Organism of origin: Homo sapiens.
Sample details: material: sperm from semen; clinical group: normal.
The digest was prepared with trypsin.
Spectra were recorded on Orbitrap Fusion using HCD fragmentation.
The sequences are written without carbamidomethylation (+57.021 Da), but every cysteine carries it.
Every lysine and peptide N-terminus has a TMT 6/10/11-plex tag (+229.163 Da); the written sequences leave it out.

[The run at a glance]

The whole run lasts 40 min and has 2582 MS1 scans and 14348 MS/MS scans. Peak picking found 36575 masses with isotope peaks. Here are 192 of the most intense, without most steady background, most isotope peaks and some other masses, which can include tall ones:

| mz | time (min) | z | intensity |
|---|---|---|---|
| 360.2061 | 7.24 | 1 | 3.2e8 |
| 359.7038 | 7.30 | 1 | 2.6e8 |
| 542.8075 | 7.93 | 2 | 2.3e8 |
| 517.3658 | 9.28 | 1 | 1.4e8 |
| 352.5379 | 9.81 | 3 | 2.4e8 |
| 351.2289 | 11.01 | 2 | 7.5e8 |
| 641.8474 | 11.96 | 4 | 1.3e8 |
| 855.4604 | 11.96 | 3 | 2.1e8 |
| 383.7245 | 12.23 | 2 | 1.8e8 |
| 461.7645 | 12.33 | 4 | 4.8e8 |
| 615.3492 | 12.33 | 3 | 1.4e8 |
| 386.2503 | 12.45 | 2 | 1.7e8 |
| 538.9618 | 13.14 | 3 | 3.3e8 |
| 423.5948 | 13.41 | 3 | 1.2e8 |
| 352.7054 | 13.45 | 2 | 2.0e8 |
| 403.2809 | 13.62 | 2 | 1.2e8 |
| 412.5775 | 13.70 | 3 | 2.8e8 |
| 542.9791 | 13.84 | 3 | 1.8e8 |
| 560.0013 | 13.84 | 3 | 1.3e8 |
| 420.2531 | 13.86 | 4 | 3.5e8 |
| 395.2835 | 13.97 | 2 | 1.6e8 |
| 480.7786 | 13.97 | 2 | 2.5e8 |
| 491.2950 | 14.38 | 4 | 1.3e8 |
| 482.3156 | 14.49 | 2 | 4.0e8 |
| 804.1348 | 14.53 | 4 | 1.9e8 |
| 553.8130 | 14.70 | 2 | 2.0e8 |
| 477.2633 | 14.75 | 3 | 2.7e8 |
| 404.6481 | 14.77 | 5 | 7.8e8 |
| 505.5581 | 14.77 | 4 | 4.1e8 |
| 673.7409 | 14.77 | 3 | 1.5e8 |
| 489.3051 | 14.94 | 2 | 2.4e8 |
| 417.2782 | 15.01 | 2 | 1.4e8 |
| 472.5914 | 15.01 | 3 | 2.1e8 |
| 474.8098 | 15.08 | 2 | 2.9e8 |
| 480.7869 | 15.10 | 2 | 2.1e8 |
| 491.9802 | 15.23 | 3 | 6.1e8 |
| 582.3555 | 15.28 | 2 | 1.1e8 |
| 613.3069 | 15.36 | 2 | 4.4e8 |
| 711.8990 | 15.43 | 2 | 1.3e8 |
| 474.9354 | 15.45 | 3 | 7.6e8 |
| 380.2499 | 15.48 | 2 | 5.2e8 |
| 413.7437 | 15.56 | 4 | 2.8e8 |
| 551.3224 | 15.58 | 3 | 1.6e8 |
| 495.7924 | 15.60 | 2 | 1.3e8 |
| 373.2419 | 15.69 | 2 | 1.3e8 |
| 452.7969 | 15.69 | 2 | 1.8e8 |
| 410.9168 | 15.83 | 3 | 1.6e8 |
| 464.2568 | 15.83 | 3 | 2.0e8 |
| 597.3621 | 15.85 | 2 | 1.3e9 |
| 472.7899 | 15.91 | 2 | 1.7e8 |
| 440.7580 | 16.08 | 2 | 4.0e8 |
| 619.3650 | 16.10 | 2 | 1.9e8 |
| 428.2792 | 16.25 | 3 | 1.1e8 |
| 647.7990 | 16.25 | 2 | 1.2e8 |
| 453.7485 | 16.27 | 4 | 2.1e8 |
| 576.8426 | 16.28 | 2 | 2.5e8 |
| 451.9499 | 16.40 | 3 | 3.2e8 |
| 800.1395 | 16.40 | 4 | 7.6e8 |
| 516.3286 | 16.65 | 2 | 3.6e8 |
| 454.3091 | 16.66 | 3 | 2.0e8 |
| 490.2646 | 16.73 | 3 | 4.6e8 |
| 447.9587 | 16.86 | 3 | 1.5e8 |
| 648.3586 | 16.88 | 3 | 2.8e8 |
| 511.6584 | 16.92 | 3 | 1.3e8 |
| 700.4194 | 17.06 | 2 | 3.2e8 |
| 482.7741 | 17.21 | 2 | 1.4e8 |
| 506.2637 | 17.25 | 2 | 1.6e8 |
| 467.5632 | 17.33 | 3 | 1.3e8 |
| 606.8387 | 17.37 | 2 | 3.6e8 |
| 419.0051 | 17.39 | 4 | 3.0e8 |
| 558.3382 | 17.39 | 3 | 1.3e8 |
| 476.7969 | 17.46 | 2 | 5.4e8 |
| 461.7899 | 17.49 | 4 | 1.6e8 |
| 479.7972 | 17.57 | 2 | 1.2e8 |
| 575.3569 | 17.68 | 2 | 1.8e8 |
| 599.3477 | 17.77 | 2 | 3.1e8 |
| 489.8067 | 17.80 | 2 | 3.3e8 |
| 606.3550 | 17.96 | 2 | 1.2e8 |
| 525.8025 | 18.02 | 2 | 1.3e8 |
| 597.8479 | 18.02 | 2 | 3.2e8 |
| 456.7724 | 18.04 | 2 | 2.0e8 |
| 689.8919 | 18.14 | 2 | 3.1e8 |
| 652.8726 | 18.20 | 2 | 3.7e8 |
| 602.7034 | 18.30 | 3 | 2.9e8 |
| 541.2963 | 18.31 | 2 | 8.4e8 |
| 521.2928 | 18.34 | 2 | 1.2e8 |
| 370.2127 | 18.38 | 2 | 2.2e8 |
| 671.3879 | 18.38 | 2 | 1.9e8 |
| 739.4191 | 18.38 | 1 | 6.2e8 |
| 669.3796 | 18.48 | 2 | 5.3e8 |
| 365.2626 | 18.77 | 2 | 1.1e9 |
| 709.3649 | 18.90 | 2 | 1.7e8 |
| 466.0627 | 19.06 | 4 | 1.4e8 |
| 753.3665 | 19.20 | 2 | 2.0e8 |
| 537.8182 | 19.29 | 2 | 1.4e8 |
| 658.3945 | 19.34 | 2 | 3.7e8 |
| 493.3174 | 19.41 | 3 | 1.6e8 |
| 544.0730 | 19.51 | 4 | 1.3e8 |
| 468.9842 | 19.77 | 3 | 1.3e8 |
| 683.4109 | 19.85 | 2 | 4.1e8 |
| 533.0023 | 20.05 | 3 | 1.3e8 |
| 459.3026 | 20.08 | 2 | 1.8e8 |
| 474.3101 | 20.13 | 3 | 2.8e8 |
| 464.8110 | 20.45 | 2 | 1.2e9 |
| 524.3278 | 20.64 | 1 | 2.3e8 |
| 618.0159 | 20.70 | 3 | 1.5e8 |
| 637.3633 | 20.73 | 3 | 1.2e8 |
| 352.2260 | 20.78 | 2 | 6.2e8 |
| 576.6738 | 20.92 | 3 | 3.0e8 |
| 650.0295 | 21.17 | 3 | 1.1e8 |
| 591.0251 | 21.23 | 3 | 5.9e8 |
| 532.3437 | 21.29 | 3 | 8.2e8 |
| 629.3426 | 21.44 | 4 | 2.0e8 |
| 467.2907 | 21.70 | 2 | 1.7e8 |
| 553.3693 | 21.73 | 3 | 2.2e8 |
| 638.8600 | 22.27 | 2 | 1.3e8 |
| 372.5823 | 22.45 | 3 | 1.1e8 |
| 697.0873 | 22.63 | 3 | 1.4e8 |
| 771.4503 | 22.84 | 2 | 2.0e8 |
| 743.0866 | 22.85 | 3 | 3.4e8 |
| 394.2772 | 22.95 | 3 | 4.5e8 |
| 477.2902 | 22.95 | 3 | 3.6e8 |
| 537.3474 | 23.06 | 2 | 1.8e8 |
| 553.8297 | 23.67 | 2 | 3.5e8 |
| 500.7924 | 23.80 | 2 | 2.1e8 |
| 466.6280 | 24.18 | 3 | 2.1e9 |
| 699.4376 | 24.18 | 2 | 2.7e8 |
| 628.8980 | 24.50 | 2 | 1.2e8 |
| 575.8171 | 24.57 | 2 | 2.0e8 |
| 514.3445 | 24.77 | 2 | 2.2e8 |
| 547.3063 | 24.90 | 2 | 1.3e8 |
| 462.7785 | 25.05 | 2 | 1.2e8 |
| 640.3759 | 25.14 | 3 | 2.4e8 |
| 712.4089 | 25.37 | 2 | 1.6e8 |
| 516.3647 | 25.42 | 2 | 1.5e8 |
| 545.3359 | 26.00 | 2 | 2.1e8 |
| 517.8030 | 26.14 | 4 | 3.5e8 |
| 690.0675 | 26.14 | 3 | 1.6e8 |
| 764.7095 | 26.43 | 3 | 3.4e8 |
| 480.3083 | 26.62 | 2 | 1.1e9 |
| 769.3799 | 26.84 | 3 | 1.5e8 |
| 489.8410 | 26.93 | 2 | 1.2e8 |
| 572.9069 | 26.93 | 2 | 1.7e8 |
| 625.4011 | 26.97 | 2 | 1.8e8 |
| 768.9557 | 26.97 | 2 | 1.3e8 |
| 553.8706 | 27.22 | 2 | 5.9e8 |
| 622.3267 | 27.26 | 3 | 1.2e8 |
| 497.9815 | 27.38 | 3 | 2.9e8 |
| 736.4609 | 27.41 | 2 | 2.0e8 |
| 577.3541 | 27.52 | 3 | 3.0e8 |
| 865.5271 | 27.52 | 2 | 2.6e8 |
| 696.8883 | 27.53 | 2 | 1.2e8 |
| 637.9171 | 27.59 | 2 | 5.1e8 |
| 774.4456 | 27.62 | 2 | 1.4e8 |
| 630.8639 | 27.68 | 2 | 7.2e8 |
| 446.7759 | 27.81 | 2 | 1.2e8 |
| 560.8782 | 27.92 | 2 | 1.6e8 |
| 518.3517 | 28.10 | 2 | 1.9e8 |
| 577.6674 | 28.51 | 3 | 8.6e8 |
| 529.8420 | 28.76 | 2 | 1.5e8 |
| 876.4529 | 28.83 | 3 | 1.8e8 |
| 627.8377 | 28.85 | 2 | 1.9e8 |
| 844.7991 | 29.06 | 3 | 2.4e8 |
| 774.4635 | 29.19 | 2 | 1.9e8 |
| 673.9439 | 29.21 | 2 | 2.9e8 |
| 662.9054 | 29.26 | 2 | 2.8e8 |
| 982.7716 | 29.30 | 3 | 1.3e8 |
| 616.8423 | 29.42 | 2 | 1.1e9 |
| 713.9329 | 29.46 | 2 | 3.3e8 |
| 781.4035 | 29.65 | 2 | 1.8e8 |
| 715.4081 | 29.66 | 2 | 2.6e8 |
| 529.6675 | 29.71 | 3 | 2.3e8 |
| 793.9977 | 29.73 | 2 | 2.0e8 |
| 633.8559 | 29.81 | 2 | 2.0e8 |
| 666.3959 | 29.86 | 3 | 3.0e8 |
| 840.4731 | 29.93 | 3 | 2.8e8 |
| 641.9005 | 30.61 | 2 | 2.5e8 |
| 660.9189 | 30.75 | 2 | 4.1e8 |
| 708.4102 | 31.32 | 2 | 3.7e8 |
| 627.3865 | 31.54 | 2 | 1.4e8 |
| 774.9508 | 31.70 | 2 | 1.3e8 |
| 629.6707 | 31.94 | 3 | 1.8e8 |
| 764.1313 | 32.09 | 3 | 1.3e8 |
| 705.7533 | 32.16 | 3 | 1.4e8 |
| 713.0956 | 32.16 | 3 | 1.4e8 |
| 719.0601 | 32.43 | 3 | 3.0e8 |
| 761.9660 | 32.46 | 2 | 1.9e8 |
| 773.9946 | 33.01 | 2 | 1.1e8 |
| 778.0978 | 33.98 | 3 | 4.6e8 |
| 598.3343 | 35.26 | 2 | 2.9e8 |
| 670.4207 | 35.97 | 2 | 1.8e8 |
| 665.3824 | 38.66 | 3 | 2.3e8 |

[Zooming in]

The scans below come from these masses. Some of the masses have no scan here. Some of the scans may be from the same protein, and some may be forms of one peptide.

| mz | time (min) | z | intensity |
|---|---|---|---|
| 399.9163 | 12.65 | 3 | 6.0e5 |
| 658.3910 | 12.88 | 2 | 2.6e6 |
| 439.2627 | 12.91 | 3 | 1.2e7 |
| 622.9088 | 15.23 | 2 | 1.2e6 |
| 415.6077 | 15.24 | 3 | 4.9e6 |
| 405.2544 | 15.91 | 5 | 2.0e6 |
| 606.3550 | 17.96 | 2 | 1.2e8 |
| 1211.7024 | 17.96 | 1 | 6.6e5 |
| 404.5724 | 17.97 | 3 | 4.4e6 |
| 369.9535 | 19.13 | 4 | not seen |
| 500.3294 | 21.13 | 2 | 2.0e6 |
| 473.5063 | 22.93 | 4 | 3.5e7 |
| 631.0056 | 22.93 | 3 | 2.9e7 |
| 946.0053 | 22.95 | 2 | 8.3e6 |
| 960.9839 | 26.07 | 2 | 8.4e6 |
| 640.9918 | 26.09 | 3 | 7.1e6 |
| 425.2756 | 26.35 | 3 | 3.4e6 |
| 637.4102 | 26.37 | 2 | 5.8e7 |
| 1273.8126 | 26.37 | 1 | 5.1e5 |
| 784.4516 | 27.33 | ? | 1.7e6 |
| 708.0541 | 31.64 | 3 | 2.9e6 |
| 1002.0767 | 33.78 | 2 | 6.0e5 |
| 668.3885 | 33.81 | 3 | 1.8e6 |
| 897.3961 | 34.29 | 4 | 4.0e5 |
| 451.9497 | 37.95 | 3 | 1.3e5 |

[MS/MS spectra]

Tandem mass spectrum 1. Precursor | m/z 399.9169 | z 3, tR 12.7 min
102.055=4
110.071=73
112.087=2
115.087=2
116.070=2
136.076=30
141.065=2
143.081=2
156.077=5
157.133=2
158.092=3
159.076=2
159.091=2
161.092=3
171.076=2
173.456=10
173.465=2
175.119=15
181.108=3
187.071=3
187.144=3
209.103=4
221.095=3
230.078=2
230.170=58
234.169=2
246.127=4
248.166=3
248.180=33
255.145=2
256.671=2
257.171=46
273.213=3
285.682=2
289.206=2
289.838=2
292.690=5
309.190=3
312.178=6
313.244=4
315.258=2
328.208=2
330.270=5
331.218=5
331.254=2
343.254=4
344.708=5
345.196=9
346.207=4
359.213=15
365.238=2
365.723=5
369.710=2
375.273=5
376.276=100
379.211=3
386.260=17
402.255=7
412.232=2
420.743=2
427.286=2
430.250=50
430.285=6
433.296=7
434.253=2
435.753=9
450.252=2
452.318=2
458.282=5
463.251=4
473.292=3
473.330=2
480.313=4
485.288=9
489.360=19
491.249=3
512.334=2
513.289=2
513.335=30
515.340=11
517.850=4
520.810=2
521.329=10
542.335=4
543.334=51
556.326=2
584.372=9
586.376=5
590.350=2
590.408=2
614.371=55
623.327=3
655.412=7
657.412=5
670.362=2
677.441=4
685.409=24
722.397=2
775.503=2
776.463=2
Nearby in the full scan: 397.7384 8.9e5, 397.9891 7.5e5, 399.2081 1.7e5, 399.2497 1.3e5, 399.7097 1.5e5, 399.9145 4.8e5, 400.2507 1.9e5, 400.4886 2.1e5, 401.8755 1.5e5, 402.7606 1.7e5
Fragment annotation: {"102.055": "imm E", "110.071": "imm H", "115.087": "int. AA-CO", "143.081": "int. AA", "181.108": "int. AH-CO", "209.103": "int. AH", "230.170": "tag ion", "257.171": "y2(2+)", "292.690": "y3(2+)", "328.208": "y4(2+)", "331.218": "a1", "359.213": "b1", "376.276": "y1", "402.255": "a2", "430.250": "b2", "513.335": "y2", "515.340": "a3", "543.334": "b3", "584.372": "y3", "586.376": "a4", "614.371": "b4", "655.412": "y4", "657.412": "a5", "685.409": "b5"}
Rank 1: EALAAHK (confidence 55%); or EAIAAHK (confidence 45%)

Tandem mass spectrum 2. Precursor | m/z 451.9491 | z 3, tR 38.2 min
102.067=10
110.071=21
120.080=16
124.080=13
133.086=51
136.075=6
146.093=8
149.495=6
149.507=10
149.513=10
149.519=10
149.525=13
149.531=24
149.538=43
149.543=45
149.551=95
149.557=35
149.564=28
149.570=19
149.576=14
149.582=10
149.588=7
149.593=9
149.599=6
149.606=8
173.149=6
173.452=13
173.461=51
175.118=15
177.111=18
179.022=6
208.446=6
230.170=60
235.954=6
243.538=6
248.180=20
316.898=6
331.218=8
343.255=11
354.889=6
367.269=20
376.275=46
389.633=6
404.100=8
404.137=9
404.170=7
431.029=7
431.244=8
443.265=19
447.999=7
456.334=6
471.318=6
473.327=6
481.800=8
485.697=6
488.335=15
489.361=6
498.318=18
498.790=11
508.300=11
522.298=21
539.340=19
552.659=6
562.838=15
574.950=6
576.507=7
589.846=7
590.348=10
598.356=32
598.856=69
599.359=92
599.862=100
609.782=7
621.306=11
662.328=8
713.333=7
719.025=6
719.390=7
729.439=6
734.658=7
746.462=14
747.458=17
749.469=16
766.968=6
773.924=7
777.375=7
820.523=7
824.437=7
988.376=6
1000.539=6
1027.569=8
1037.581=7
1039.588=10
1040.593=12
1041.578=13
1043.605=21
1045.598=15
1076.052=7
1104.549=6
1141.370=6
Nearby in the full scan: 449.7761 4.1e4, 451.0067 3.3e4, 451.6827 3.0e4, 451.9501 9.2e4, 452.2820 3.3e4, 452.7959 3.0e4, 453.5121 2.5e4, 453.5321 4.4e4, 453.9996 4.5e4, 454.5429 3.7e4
Fragment annotation: no ion series assigned
Rank 1: unassigned

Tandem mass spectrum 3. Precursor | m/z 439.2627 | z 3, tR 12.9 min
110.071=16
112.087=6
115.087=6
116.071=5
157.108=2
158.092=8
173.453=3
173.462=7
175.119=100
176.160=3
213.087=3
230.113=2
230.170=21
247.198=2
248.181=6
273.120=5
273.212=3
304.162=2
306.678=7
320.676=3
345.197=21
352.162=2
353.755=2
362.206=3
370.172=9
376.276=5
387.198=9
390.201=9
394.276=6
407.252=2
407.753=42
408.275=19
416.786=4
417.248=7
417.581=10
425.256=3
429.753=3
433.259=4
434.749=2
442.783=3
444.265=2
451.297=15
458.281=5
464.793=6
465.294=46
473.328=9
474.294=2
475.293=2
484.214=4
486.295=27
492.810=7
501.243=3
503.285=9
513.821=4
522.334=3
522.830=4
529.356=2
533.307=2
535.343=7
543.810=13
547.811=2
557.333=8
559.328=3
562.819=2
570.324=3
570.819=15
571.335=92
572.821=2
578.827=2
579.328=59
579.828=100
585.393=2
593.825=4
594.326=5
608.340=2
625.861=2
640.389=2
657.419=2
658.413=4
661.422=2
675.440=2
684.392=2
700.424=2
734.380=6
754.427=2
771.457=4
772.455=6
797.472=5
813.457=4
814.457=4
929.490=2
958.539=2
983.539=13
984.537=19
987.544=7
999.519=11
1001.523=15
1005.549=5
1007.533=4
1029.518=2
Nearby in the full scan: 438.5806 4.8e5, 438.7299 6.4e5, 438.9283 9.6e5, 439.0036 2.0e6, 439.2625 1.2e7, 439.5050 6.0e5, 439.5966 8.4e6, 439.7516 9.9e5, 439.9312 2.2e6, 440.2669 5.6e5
Fragment annotation: {"112.087": "imm R-NH3", "157.108": "y1-H2O", "158.092": "y1-NH3", "175.119": "y1", "230.170": "tag ion", "273.120": "y2-NH3", "345.197": "b1", "370.172": "y3-NH3", "387.198": "y3", "408.275": "b3(2+)", "429.753": "y5(2+)", "433.259": "parent-H2O(3+)", "458.281": "b2", "465.294": "b4(2+)", "484.214": "y4-NH3", "486.295": "y6(2+)", "501.243": "y4", "513.821": "b5(2+)", "562.819": "b6-NH3(2+)", "571.335": "b6(2+)", "585.393": "int. LKN", "684.392": "int. KNPD"}
Rank 1: DLKNPDR (confidence 99%)

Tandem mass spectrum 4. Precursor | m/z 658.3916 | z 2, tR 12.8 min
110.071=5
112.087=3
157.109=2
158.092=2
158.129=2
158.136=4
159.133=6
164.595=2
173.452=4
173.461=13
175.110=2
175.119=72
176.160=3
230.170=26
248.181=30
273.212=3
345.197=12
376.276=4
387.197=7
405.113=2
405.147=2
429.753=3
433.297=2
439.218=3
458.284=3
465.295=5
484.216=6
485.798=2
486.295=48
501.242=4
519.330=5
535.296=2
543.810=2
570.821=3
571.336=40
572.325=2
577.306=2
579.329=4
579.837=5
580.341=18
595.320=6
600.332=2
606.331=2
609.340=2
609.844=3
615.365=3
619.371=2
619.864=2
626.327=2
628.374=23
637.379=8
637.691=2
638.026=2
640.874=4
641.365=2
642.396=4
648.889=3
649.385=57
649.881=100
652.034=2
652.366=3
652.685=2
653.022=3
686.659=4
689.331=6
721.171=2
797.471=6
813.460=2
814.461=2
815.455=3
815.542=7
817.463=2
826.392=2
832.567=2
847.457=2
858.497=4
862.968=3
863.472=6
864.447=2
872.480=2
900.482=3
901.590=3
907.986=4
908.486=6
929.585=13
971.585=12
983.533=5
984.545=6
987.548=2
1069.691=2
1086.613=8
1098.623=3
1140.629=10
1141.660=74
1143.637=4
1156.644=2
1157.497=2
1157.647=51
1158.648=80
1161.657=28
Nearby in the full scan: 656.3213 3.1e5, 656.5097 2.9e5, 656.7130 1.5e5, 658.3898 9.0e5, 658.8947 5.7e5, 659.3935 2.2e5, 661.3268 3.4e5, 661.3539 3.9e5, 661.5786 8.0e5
The same neutral mass as scan 3, at another charge and at about the same time. Recurring here: scan 3's b2, b4(2+), b6(2+), y1, y3, y4, y5(2+) and y6(2+).
Fragment annotation: {"112.087": "imm R-NH3", "157.109": "y1-H2O", "158.092": "y1-NH3", "175.119": "y1", "230.170": "tag ion", "345.197": "b1", "387.197": "y3", "429.753": "y5(2+)", "458.284": "b2", "465.295": "b4(2+)", "484.216": "y4-NH3", "486.295": "y6(2+)", "501.242": "y4", "571.336": "b6(2+)", "649.385": "parent-H2O(2+)", "649.881": "parent-NH3(2+)", "815.542": "b3", "858.497": "y5", "901.590": "a4", "929.585": "b4", "971.585": "y6", "1141.660": "b6"}
Rank 1: DLKNPDR (confidence 90%)

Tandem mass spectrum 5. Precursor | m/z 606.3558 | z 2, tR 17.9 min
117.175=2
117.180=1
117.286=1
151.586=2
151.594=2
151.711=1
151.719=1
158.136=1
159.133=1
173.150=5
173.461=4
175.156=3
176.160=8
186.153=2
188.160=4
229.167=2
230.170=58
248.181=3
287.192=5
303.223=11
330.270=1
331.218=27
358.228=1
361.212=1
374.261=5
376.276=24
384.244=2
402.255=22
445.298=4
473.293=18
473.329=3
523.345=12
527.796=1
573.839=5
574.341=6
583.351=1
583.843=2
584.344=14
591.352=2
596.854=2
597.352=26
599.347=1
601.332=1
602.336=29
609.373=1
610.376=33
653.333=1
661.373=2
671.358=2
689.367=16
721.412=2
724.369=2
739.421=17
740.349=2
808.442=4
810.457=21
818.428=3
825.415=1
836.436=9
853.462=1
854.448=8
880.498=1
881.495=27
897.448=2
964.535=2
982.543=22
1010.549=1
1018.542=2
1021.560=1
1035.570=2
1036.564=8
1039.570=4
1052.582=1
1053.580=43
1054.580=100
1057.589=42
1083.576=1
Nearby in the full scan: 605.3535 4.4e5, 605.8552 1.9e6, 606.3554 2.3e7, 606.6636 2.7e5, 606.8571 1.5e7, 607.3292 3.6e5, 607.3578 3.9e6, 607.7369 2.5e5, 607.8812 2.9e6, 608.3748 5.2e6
Fragment annotation: {"230.170": "tag ion", "303.223": "a1", "331.218": "b1", "361.212": "y4-H2O(2+)", "374.261": "a2", "376.276": "y1", "384.244": "b2-H2O", "402.255": "b2", "445.298": "a3", "473.293": "b3", "523.345": "y2", "574.341": "a4", "597.352": "parent-H2O(2+)", "602.336": "b4", "610.376": "y3", "661.373": "a5", "671.358": "b5-H2O", "689.367": "b5", "721.412": "y4-H2O", "739.421": "y4", "808.442": "a6", "810.457": "y5", "818.428": "b6-H2O", "836.436": "b6", "881.495": "y6"}
Rank 1: TAAESFK (confidence 99%)

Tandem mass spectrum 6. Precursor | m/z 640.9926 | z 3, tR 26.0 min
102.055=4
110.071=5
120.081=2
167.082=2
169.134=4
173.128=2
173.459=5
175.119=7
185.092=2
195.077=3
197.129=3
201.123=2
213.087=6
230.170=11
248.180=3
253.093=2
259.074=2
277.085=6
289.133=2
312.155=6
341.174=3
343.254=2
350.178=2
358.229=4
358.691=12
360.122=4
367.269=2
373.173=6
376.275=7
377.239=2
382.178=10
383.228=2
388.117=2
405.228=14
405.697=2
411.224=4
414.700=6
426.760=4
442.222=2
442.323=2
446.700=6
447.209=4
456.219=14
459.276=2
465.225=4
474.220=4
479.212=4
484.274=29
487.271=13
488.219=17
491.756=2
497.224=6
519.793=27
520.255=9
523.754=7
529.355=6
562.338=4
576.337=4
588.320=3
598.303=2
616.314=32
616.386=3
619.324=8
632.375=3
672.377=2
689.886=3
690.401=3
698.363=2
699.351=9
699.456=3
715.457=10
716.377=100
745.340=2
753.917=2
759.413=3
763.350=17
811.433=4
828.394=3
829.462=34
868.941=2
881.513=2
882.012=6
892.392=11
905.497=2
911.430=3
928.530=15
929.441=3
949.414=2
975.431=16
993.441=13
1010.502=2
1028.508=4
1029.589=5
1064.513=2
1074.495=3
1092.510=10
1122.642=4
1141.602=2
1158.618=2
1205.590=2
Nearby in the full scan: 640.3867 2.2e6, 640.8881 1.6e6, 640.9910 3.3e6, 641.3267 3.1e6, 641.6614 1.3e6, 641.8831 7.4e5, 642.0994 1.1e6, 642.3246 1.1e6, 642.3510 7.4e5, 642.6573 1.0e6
Fragment annotation: {"102.055": "imm E", "169.134": "int. PV-CO", "173.128": "int. TV-CO", "175.119": "y1", "197.129": "int. PV", "201.123": "int. TV", "230.170": "tag ion", "259.074": "int. EM(+15.99)-H2O", "277.085": "int. EM(+15.99)", "289.133": "y2-NH3", "312.155": "int. PVD", "350.178": "y6-NH3(2+)", "358.229": "b2", "358.691": "y6(2+)", "405.228": "y3", "411.224": "int. PVDV", "459.276": "a3", "487.271": "b3", "520.255": "y4", "588.320": "a4", "598.303": "b4-H2O", "616.314": "b4", "619.324": "y5", "698.363": "y6-H2O", "699.351": "y6-NH3", "716.377": "y6", "745.340": "b5-H2O", "763.350": "b5", "828.394": "b6-CH4SO", "829.462": "y7", "892.392": "b6", "928.530": "y8", "929.441": "b7-CH4SO", "975.431": "b7-H2O", "993.441": "b7", "1028.508": "b8-CH4SO", "1064.513": "a8", "1074.495": "b8-H2O", "1092.510": "b8", "1141.602": "y10-NH3", "1158.618": "y10", "1205.590": "b9"}
Rank 1: GAEEM(+15.99)ETVIPVDVMR (confidence 99%)

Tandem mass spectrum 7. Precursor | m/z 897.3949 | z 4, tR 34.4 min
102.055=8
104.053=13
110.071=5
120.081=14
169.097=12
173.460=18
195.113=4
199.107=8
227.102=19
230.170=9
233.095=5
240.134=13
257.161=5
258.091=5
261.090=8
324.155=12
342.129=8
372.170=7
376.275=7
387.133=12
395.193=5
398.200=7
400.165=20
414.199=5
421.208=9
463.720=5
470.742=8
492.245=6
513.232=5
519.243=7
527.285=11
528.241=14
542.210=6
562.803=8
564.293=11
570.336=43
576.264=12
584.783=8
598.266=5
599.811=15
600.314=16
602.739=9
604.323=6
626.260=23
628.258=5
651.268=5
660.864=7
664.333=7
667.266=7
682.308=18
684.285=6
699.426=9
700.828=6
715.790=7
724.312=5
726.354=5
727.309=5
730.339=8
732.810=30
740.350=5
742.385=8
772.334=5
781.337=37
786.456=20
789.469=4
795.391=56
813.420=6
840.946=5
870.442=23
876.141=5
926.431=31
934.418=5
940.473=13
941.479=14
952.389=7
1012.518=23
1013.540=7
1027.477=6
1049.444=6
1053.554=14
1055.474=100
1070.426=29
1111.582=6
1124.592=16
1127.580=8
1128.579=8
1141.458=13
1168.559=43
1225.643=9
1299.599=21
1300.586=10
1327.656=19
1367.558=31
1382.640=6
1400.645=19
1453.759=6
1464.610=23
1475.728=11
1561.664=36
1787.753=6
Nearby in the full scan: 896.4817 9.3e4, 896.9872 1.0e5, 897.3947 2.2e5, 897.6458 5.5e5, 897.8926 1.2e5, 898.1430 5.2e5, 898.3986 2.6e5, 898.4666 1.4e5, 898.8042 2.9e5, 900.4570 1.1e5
Fragment annotation: {"102.055": "imm E", "104.053": "imm M", "110.071": "imm H", "169.097": "int. PA", "195.113": "int. PP", "199.107": "int. TP", "227.102": "int. PE", "230.170": "tag ion", "233.095": "int. MT", "240.134": "int. PAA", "258.091": "int. CP", "261.090": "int. ME", "324.155": "int. PEP", "387.133": "int. CPE", "395.193": "int. PPEA", "400.165": "int. PAAC", "421.208": "int. PEPP", "492.245": "int. PPPEA", "513.232": "y4", "519.243": "b2", "626.260": "int. PAACPE", "628.258": "y5", "682.308": "b3", "684.285": "y12(2+)", "732.810": "y13(2+)", "772.334": "y14-H2O(2+)", "781.337": "y14(2+)", "795.391": "b4", "926.431": "b5", "1027.477": "a6", "1055.474": "b6", "1070.426": "y9", "1141.458": "y10", "1168.559": "b7", "1299.599": "b8", "1367.558": "y12", "1382.640": "b9-H2O", "1400.645": "b9", "1464.610": "y13", "1561.664": "y14", "1787.753": "y16"}
Rank 1: CEYLMELMTPAACPEPPPEAPTEDDHDEL (confidence 99%)

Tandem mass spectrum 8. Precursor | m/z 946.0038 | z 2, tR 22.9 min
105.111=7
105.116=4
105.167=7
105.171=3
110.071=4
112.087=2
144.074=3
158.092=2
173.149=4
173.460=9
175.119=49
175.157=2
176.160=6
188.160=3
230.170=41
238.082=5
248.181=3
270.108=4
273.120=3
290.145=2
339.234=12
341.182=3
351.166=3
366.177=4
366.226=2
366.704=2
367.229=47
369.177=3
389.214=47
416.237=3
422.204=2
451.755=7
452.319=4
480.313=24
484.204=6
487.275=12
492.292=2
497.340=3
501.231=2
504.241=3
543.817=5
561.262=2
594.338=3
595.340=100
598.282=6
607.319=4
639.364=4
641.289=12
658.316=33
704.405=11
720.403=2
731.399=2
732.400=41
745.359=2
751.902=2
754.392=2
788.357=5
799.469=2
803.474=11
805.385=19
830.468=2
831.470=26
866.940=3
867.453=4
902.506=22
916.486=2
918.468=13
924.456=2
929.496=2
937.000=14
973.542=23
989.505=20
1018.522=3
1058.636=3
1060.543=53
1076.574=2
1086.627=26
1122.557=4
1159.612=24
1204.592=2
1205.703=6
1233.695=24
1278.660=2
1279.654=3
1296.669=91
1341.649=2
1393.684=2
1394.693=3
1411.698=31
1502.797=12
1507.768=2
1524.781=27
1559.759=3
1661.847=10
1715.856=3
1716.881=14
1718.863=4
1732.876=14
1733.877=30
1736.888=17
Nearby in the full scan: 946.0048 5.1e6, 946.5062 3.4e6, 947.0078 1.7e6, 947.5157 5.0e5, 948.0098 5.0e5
Fragment annotation: {"110.071": "imm H", "112.087": "imm R-NH3", "158.092": "y1-NH3", "175.119": "y1", "230.170": "tag ion", "270.108": "int. PGD", "273.120": "y2-NH3", "290.145": "y2", "339.234": "a1", "366.177": "int. LDH", "367.229": "b1", "369.177": "int. PGDV", "389.214": "y3", "452.319": "a2", "480.313": "b2", "484.204": "int. PGDVD", "487.275": "b7(2+)", "504.241": "y4", "543.817": "b8(2+)", "561.262": "y5", "595.340": "b3", "641.289": "y6-NH3", "658.316": "y6", "704.405": "a4", "732.400": "b4", "751.902": "b12(2+)", "788.357": "y7-NH3", "803.474": "a5", "805.385": "y7", "831.470": "b5", "902.506": "b6", "918.468": "y8", "937.000": "parent-H2O(2+)", "973.542": "b7", "989.505": "y9", "1058.636": "a8", "1060.543": "y10", "1086.627": "b8", "1159.612": "y11", "1205.703": "a9", "1233.695": "b9", "1278.660": "y12-H2O", "1279.654": "y12-NH3", "1296.669": "y12", "1393.684": "y13-H2O", "1394.693": "y13-H2O+i", "1411.698": "y13", "1502.797": "b12", "1507.768": "y14-NH3", "1524.781": "y14", "1716.881": "b14"}
Rank 1: HLDHVAALFPGDVDR (confidence 99%)

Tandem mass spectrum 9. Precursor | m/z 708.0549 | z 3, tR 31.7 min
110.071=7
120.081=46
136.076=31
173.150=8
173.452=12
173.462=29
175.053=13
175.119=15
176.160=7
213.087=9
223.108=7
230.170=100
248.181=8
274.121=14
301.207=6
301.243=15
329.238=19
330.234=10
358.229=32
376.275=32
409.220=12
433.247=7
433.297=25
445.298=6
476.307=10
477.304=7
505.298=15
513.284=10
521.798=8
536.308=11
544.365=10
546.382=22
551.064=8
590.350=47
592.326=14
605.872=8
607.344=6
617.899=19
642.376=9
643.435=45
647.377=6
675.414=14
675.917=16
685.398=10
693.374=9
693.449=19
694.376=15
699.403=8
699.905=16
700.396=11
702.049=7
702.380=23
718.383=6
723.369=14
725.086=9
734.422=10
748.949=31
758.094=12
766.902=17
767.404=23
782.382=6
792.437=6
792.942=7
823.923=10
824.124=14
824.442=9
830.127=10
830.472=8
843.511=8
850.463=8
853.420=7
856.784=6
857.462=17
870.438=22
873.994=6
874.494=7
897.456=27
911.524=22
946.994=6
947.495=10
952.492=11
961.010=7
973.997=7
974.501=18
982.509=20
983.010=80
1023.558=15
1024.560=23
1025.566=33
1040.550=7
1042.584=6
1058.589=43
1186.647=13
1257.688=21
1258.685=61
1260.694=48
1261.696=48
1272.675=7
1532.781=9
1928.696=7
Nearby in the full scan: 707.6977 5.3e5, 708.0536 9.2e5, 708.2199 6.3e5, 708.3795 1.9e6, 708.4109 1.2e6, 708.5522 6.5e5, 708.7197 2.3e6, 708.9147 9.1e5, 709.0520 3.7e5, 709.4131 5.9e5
Fragment annotation: {"120.081": "imm F", "136.076": "imm Y", "175.119": "y1", "230.170": "tag ion", "301.243": "a1", "329.238": "b1", "409.220": "y3", "476.307": "b2", "513.284": "y6-NH3(2+)", "521.798": "y6(2+)", "590.350": "b3", "702.049": "parent-H2O(3+)", "702.380": "parent-NH3(3+)", "718.383": "y9(2+)", "766.902": "y10(2+)", "767.404": "y10(2+)+i", "792.942": "b9(2+)", "823.923": "y11(2+)", "850.463": "b5", "857.462": "b10(2+)", "897.456": "y12(2+)", "1025.566": "y6-NH3", "1042.584": "y6", "1272.675": "y8", "1532.781": "y10"}
Rank 1: VFNPYTEFKEFSR (confidence 90%)
Looks chimeric with: QFSMFLGK (2+, m/z 708.41): y1 376.275, y2 433.297, b2 505.298, y3 546.382, b3 592.326, y4 693.449, b4 723.369, b5 870.438, y6 911.524, b7 1040.550, y7 1058.589

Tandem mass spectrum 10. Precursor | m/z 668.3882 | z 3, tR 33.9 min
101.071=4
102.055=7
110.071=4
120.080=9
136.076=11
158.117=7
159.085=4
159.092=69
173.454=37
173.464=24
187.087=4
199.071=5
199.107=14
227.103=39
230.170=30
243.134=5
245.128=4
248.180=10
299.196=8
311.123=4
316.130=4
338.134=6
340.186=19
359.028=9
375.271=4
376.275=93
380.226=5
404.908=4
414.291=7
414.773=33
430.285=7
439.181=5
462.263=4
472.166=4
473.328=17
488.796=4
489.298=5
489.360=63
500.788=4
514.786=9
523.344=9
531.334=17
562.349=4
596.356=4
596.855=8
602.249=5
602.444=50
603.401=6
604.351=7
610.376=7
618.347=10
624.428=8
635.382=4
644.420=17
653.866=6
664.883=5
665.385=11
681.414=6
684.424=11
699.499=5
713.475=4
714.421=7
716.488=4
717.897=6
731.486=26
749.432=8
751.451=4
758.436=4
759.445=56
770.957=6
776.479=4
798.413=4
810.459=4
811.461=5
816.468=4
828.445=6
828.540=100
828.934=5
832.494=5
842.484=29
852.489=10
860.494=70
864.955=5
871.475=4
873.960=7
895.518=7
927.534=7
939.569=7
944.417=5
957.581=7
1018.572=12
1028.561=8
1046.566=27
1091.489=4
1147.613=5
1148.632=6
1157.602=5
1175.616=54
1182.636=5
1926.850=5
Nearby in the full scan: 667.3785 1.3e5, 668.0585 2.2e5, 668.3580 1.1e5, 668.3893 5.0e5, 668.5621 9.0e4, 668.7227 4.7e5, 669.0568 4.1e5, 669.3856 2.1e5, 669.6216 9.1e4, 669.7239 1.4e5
Fragment annotation: {"102.055": "imm E", "159.092": "imm W", "199.107": "int. EP-CO", "227.103": "int. EP", "230.170": "tag ion", "243.134": "int. EL", "316.130": "int. WE", "340.186": "int. PEL", "376.275": "y1", "414.773": "y5(2+)", "430.285": "b2", "489.360": "y2", "531.334": "b3", "602.444": "y3", "644.420": "b4", "713.475": "y4-H2O", "731.486": "y4", "759.445": "b5", "828.540": "y5", "832.494": "a6", "842.484": "b6-H2O", "860.494": "b6", "939.569": "y6-H2O", "957.581": "y6", "1018.572": "a7", "1028.561": "b7-H2O", "1046.566": "b7", "1147.613": "a8", "1157.602": "b8-H2O", "1175.616": "b8"}
Rank 1: SLTLDTWEPELLK (confidence 99%)

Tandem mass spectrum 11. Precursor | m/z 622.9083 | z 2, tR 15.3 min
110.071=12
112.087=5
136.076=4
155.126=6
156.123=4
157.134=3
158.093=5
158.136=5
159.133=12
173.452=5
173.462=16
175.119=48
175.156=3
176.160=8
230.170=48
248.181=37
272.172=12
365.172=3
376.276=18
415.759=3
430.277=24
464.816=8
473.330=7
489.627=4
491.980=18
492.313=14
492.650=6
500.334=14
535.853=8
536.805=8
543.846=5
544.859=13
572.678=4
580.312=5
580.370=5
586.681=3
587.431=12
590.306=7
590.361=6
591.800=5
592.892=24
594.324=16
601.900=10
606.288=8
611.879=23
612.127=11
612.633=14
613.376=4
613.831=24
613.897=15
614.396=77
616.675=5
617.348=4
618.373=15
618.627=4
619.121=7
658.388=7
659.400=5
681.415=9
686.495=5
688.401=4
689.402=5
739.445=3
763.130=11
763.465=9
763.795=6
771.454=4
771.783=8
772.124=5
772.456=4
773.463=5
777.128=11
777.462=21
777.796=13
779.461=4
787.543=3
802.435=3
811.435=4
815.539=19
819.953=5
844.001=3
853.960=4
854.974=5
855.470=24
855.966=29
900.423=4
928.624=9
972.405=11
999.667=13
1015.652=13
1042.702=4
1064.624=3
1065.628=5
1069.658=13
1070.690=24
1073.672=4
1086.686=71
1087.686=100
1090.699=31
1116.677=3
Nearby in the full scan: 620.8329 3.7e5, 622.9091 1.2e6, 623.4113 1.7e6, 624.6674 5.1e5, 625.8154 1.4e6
Fragment annotation: {"112.087": "imm R-NH3", "158.093": "y1-NH3", "175.119": "y1", "230.170": "tag ion", "430.277": "y4", "464.816": "b4(2+)", "500.334": "b5(2+)", "535.853": "b6(2+)", "587.431": "b1", "613.897": "parent-H2O(2+)", "614.396": "parent-NH3(2+)", "658.388": "y6", "686.495": "b2", "787.543": "a3", "815.539": "b3", "928.624": "b4", "999.667": "b5", "1042.702": "a6", "1070.690": "b6"}
Rank 1: KVELAAR (confidence 85%)

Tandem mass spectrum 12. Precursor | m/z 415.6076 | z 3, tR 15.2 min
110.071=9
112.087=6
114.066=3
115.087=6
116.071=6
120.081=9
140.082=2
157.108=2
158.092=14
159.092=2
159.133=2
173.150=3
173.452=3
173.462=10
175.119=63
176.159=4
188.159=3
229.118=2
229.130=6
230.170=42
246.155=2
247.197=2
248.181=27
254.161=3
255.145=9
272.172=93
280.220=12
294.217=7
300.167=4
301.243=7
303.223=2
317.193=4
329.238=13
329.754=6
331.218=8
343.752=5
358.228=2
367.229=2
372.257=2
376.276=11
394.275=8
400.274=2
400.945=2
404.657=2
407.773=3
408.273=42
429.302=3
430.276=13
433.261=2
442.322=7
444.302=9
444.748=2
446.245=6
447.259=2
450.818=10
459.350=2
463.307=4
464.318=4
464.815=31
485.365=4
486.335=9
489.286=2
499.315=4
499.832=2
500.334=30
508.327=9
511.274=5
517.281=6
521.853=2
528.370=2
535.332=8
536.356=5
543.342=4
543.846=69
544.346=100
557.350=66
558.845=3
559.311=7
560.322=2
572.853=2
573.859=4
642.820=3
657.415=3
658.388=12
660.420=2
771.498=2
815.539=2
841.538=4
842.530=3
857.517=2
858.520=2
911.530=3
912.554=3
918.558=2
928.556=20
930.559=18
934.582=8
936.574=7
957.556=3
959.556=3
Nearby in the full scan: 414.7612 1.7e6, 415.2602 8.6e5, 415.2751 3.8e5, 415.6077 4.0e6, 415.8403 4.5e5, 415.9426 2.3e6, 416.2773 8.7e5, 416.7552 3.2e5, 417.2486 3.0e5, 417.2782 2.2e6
Same neutral mass as scan 11, in a different charge state and at about the same time. Recurring here: that scan's b3, b4(2+), b5(2+), y1, y4 and y6.
Fragment annotation: {"112.087": "imm R-NH3", "157.108": "y1-H2O", "158.092": "y1-NH3", "175.119": "y1", "229.130": "y2-NH3", "230.170": "tag ion", "246.155": "y2", "294.217": "b1(2+)", "300.167": "y3-NH3", "317.193": "y3", "343.752": "b2(2+)", "408.273": "b3(2+)", "430.276": "y4", "464.815": "b4(2+)", "500.334": "b5(2+)", "658.388": "y6", "815.539": "b3"}
Rank 1: KVELAAR (confidence 99%)

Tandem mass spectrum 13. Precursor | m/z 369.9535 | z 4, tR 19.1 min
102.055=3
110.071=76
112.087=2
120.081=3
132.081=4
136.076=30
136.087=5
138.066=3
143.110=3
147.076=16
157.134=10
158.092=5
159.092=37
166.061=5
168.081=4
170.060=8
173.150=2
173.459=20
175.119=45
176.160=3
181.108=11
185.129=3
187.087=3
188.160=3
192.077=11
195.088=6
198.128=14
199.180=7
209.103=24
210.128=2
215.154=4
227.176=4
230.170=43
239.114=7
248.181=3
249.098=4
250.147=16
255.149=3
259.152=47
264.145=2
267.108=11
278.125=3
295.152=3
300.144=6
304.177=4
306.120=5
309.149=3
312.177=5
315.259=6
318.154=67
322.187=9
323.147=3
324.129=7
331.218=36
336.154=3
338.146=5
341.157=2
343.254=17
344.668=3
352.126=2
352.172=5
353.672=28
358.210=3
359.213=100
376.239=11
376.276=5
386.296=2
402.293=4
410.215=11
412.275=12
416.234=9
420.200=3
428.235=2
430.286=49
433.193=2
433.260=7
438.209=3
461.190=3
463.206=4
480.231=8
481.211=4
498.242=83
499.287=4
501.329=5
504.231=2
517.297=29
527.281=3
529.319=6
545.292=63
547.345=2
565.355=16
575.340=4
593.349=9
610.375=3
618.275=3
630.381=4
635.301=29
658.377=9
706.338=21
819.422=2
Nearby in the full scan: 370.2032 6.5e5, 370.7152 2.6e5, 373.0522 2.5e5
Fragment annotation: {"102.055": "imm E", "110.071": "imm H", "112.087": "imm R-NH3", "157.134": "int. LA-CO", "158.092": "y1-NH3", "159.092": "imm W", "175.119": "y1", "181.108": "int. AH-CO", "185.129": "int. LA", "195.088": "int. GH", "199.180": "int. LL-CO", "209.103": "int. AH", "227.176": "int. LL", "230.170": "tag ion", "239.114": "int. HE-CO", "249.098": "int. HE-H2O", "267.108": "int. HE", "295.152": "y2-NH3", "306.120": "int. HEG-H2O", "309.149": "y5-H2O(2+)", "312.177": "y2", "318.154": "y5(2+)", "322.187": "int. LAH", "324.129": "int. HEG", "331.218": "a1", "338.146": "int. AHE", "344.668": "y6-H2O(2+)", "352.172": "y3-NH3", "353.672": "y6(2+)", "359.213": "b1", "410.215": "y7(2+)", "461.190": "int. HEGH", "480.231": "y4-H2O", "481.211": "y4-NH3", "498.242": "y4", "517.297": "a2", "527.281": "b2-H2O", "545.292": "b2", "618.275": "y5-NH3", "630.381": "a3", "635.301": "y5", "658.377": "b3", "706.338": "y6", "819.422": "y7"}
Rank 1: EWLLAHEGHR (confidence 99%)

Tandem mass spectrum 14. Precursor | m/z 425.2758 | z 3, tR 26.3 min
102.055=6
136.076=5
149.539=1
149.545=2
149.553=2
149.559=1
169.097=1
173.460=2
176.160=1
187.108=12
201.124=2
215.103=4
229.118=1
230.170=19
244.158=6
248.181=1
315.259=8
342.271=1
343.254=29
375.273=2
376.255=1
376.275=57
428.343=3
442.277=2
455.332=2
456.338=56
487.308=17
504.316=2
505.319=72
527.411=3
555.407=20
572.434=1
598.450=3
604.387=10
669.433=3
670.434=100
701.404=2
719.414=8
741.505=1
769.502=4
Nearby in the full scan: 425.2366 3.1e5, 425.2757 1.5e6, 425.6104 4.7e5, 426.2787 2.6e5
Fragment annotation: {"102.055": "imm E", "187.108": "int. VD-CO", "201.124": "int. VE-CO", "215.103": "int. VD", "229.118": "int. VE", "230.170": "tag ion", "244.158": "y2-H2O(2+)", "315.259": "a1", "343.254": "b1", "376.275": "y1", "428.343": "a2", "456.338": "b2", "487.308": "y2-H2O", "505.319": "y2", "527.411": "a3", "555.407": "b3", "604.387": "y3", "670.434": "b4", "701.404": "y4-H2O", "719.414": "y4", "741.505": "a5", "769.502": "b5"}
Rank 1: ILVDVEK (confidence 99%)

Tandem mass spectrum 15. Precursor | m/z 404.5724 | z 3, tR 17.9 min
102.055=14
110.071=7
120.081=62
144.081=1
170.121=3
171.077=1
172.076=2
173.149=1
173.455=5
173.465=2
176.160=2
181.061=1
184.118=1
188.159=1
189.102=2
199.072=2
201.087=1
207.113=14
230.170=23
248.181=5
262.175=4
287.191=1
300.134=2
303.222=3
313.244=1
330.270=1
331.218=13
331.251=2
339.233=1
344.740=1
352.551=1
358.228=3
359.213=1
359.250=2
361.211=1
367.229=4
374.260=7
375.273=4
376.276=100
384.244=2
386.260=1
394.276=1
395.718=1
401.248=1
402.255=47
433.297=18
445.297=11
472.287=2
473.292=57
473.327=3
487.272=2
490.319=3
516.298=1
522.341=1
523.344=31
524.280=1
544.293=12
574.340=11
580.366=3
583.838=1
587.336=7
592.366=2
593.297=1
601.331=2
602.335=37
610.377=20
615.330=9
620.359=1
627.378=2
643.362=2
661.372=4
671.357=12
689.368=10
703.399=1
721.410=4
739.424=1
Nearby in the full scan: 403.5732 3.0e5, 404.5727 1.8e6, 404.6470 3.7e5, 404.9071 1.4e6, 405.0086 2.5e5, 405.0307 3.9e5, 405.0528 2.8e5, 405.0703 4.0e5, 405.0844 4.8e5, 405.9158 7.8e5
Same neutral mass as scan 5, in a different charge state and at about the same time. Shared peaks include that scan's b2, b3, b4, b5, y1, y2, y3 and y4.
Fragment annotation: {"102.055": "imm E", "120.081": "imm F", "201.087": "int. AE", "230.170": "tag ion", "262.175": "y2(2+)", "303.222": "a1", "331.218": "b1", "359.250": "y1-NH3", "361.211": "y4-H2O(2+)", "374.260": "a2", "376.276": "y1", "384.244": "b2-H2O", "402.255": "b2", "445.297": "a3", "473.292": "b3", "523.344": "y2", "574.340": "a4", "592.366": "y3-H2O", "602.335": "b4", "610.377": "y3", "661.372": "a5", "671.357": "b5-H2O", "689.368": "b5", "721.410": "y4-H2O", "739.424": "y4"}
Rank 1: TAAESFK (confidence 98%)

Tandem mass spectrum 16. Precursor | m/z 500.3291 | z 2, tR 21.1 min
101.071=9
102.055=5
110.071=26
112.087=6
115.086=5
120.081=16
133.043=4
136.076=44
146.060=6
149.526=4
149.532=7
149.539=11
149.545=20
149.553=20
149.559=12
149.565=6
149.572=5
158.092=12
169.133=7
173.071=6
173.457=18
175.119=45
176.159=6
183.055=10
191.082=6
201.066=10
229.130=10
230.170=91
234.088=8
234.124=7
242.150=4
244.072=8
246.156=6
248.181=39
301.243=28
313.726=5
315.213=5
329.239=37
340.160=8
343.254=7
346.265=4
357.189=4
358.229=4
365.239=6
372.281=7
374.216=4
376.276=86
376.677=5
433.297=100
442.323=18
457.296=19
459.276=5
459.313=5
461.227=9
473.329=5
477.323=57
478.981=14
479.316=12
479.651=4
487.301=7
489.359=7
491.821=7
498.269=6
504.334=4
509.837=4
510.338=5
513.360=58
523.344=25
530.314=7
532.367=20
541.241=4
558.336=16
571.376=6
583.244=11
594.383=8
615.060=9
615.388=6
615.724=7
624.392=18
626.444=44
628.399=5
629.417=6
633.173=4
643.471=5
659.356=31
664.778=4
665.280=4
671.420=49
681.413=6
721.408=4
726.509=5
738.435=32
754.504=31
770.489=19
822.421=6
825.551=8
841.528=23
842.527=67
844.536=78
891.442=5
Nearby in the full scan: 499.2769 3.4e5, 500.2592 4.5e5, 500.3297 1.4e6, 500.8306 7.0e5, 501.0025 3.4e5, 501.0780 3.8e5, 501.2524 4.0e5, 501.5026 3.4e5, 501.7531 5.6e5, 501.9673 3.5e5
Fragment annotation: {"101.071": "imm Q", "112.087": "imm R-NH3", "158.092": "y1-NH3", "175.119": "y1", "229.130": "y2-NH3", "230.170": "tag ion", "246.156": "y2", "301.243": "a1", "329.239": "b1", "357.189": "y3-NH3", "374.216": "y3", "442.323": "b2", "487.301": "y4", "491.821": "parent-NH3(2+)", "513.360": "b3", "558.336": "y5", "626.444": "b4", "671.420": "y6", "726.509": "a5", "754.504": "b5"}
Rank 1: VLALQAR (confidence 99%)

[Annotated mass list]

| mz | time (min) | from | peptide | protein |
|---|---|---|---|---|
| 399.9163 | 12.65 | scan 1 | EALAAHK (I or L uncertain) | P4HB (or a close relative) |
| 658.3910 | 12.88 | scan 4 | DLKNPDR | UGDH |
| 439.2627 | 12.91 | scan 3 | DLKNPDR | UGDH |
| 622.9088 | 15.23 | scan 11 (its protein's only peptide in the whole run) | KVELAAR | SHROOM1 (rests on one peptide) |
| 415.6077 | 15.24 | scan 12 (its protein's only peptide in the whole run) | KVELAAR | SHROOM1 (rests on one peptide) |
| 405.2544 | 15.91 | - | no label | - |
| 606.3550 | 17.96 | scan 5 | TAAESFK | P4HB |
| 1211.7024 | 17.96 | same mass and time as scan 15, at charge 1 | TAAESFK | P4HB |
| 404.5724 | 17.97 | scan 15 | TAAESFK | P4HB |
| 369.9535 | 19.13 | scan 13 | EWLLAHEGHR | MGMT |
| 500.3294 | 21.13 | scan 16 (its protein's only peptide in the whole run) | VLALQAR | SRPK1 (rests on one peptide) |
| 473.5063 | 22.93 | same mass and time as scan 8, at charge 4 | HLDHVAALFPGDVDR | PYGB |
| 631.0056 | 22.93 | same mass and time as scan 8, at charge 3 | HLDHVAALFPGDVDR | PYGB |
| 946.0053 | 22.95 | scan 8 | HLDHVAALFPGDVDR | PYGB |
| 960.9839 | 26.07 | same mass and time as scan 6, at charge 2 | GAEEM(+15.99)ETVIPVDVMR | PARK7 |
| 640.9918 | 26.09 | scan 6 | GAEEM(+15.99)ETVIPVDVMR | PARK7 |
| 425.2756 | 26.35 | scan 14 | ILVDVEK | PYGB |
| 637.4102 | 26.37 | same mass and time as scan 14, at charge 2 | ILVDVEK | PYGB |
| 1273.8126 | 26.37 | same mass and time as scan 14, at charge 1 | ILVDVEK | PYGB |
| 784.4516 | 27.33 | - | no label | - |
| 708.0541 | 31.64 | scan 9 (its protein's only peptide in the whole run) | VFNPYTEFKEFSR | EFHD2 (rests on one peptide) |
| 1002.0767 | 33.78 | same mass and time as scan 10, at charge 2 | SLTLDTWEPELLK | ACAP2 |
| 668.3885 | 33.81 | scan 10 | SLTLDTWEPELLK | ACAP2 |
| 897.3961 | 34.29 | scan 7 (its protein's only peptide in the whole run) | CEYLMELMTPAACPEPPPEAPTEDDHDEL | PRKCSH (rests on one peptide) |
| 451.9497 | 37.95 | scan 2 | no label | - |

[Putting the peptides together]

- Scans 1, 5 and 15: 2 peptides of Protein disulfide-isomerase (P4HB, P07237). These scans cover residues 36-42 and 277-283 of its 508 residues. 1 of the peptides could also come from a close relative.
- Scans 8 and 14: 2 peptides of Glycogen phosphorylase, brain form (PYGB, P11216). These scans cover residues 353-359 and 411-425 of its 843 residues.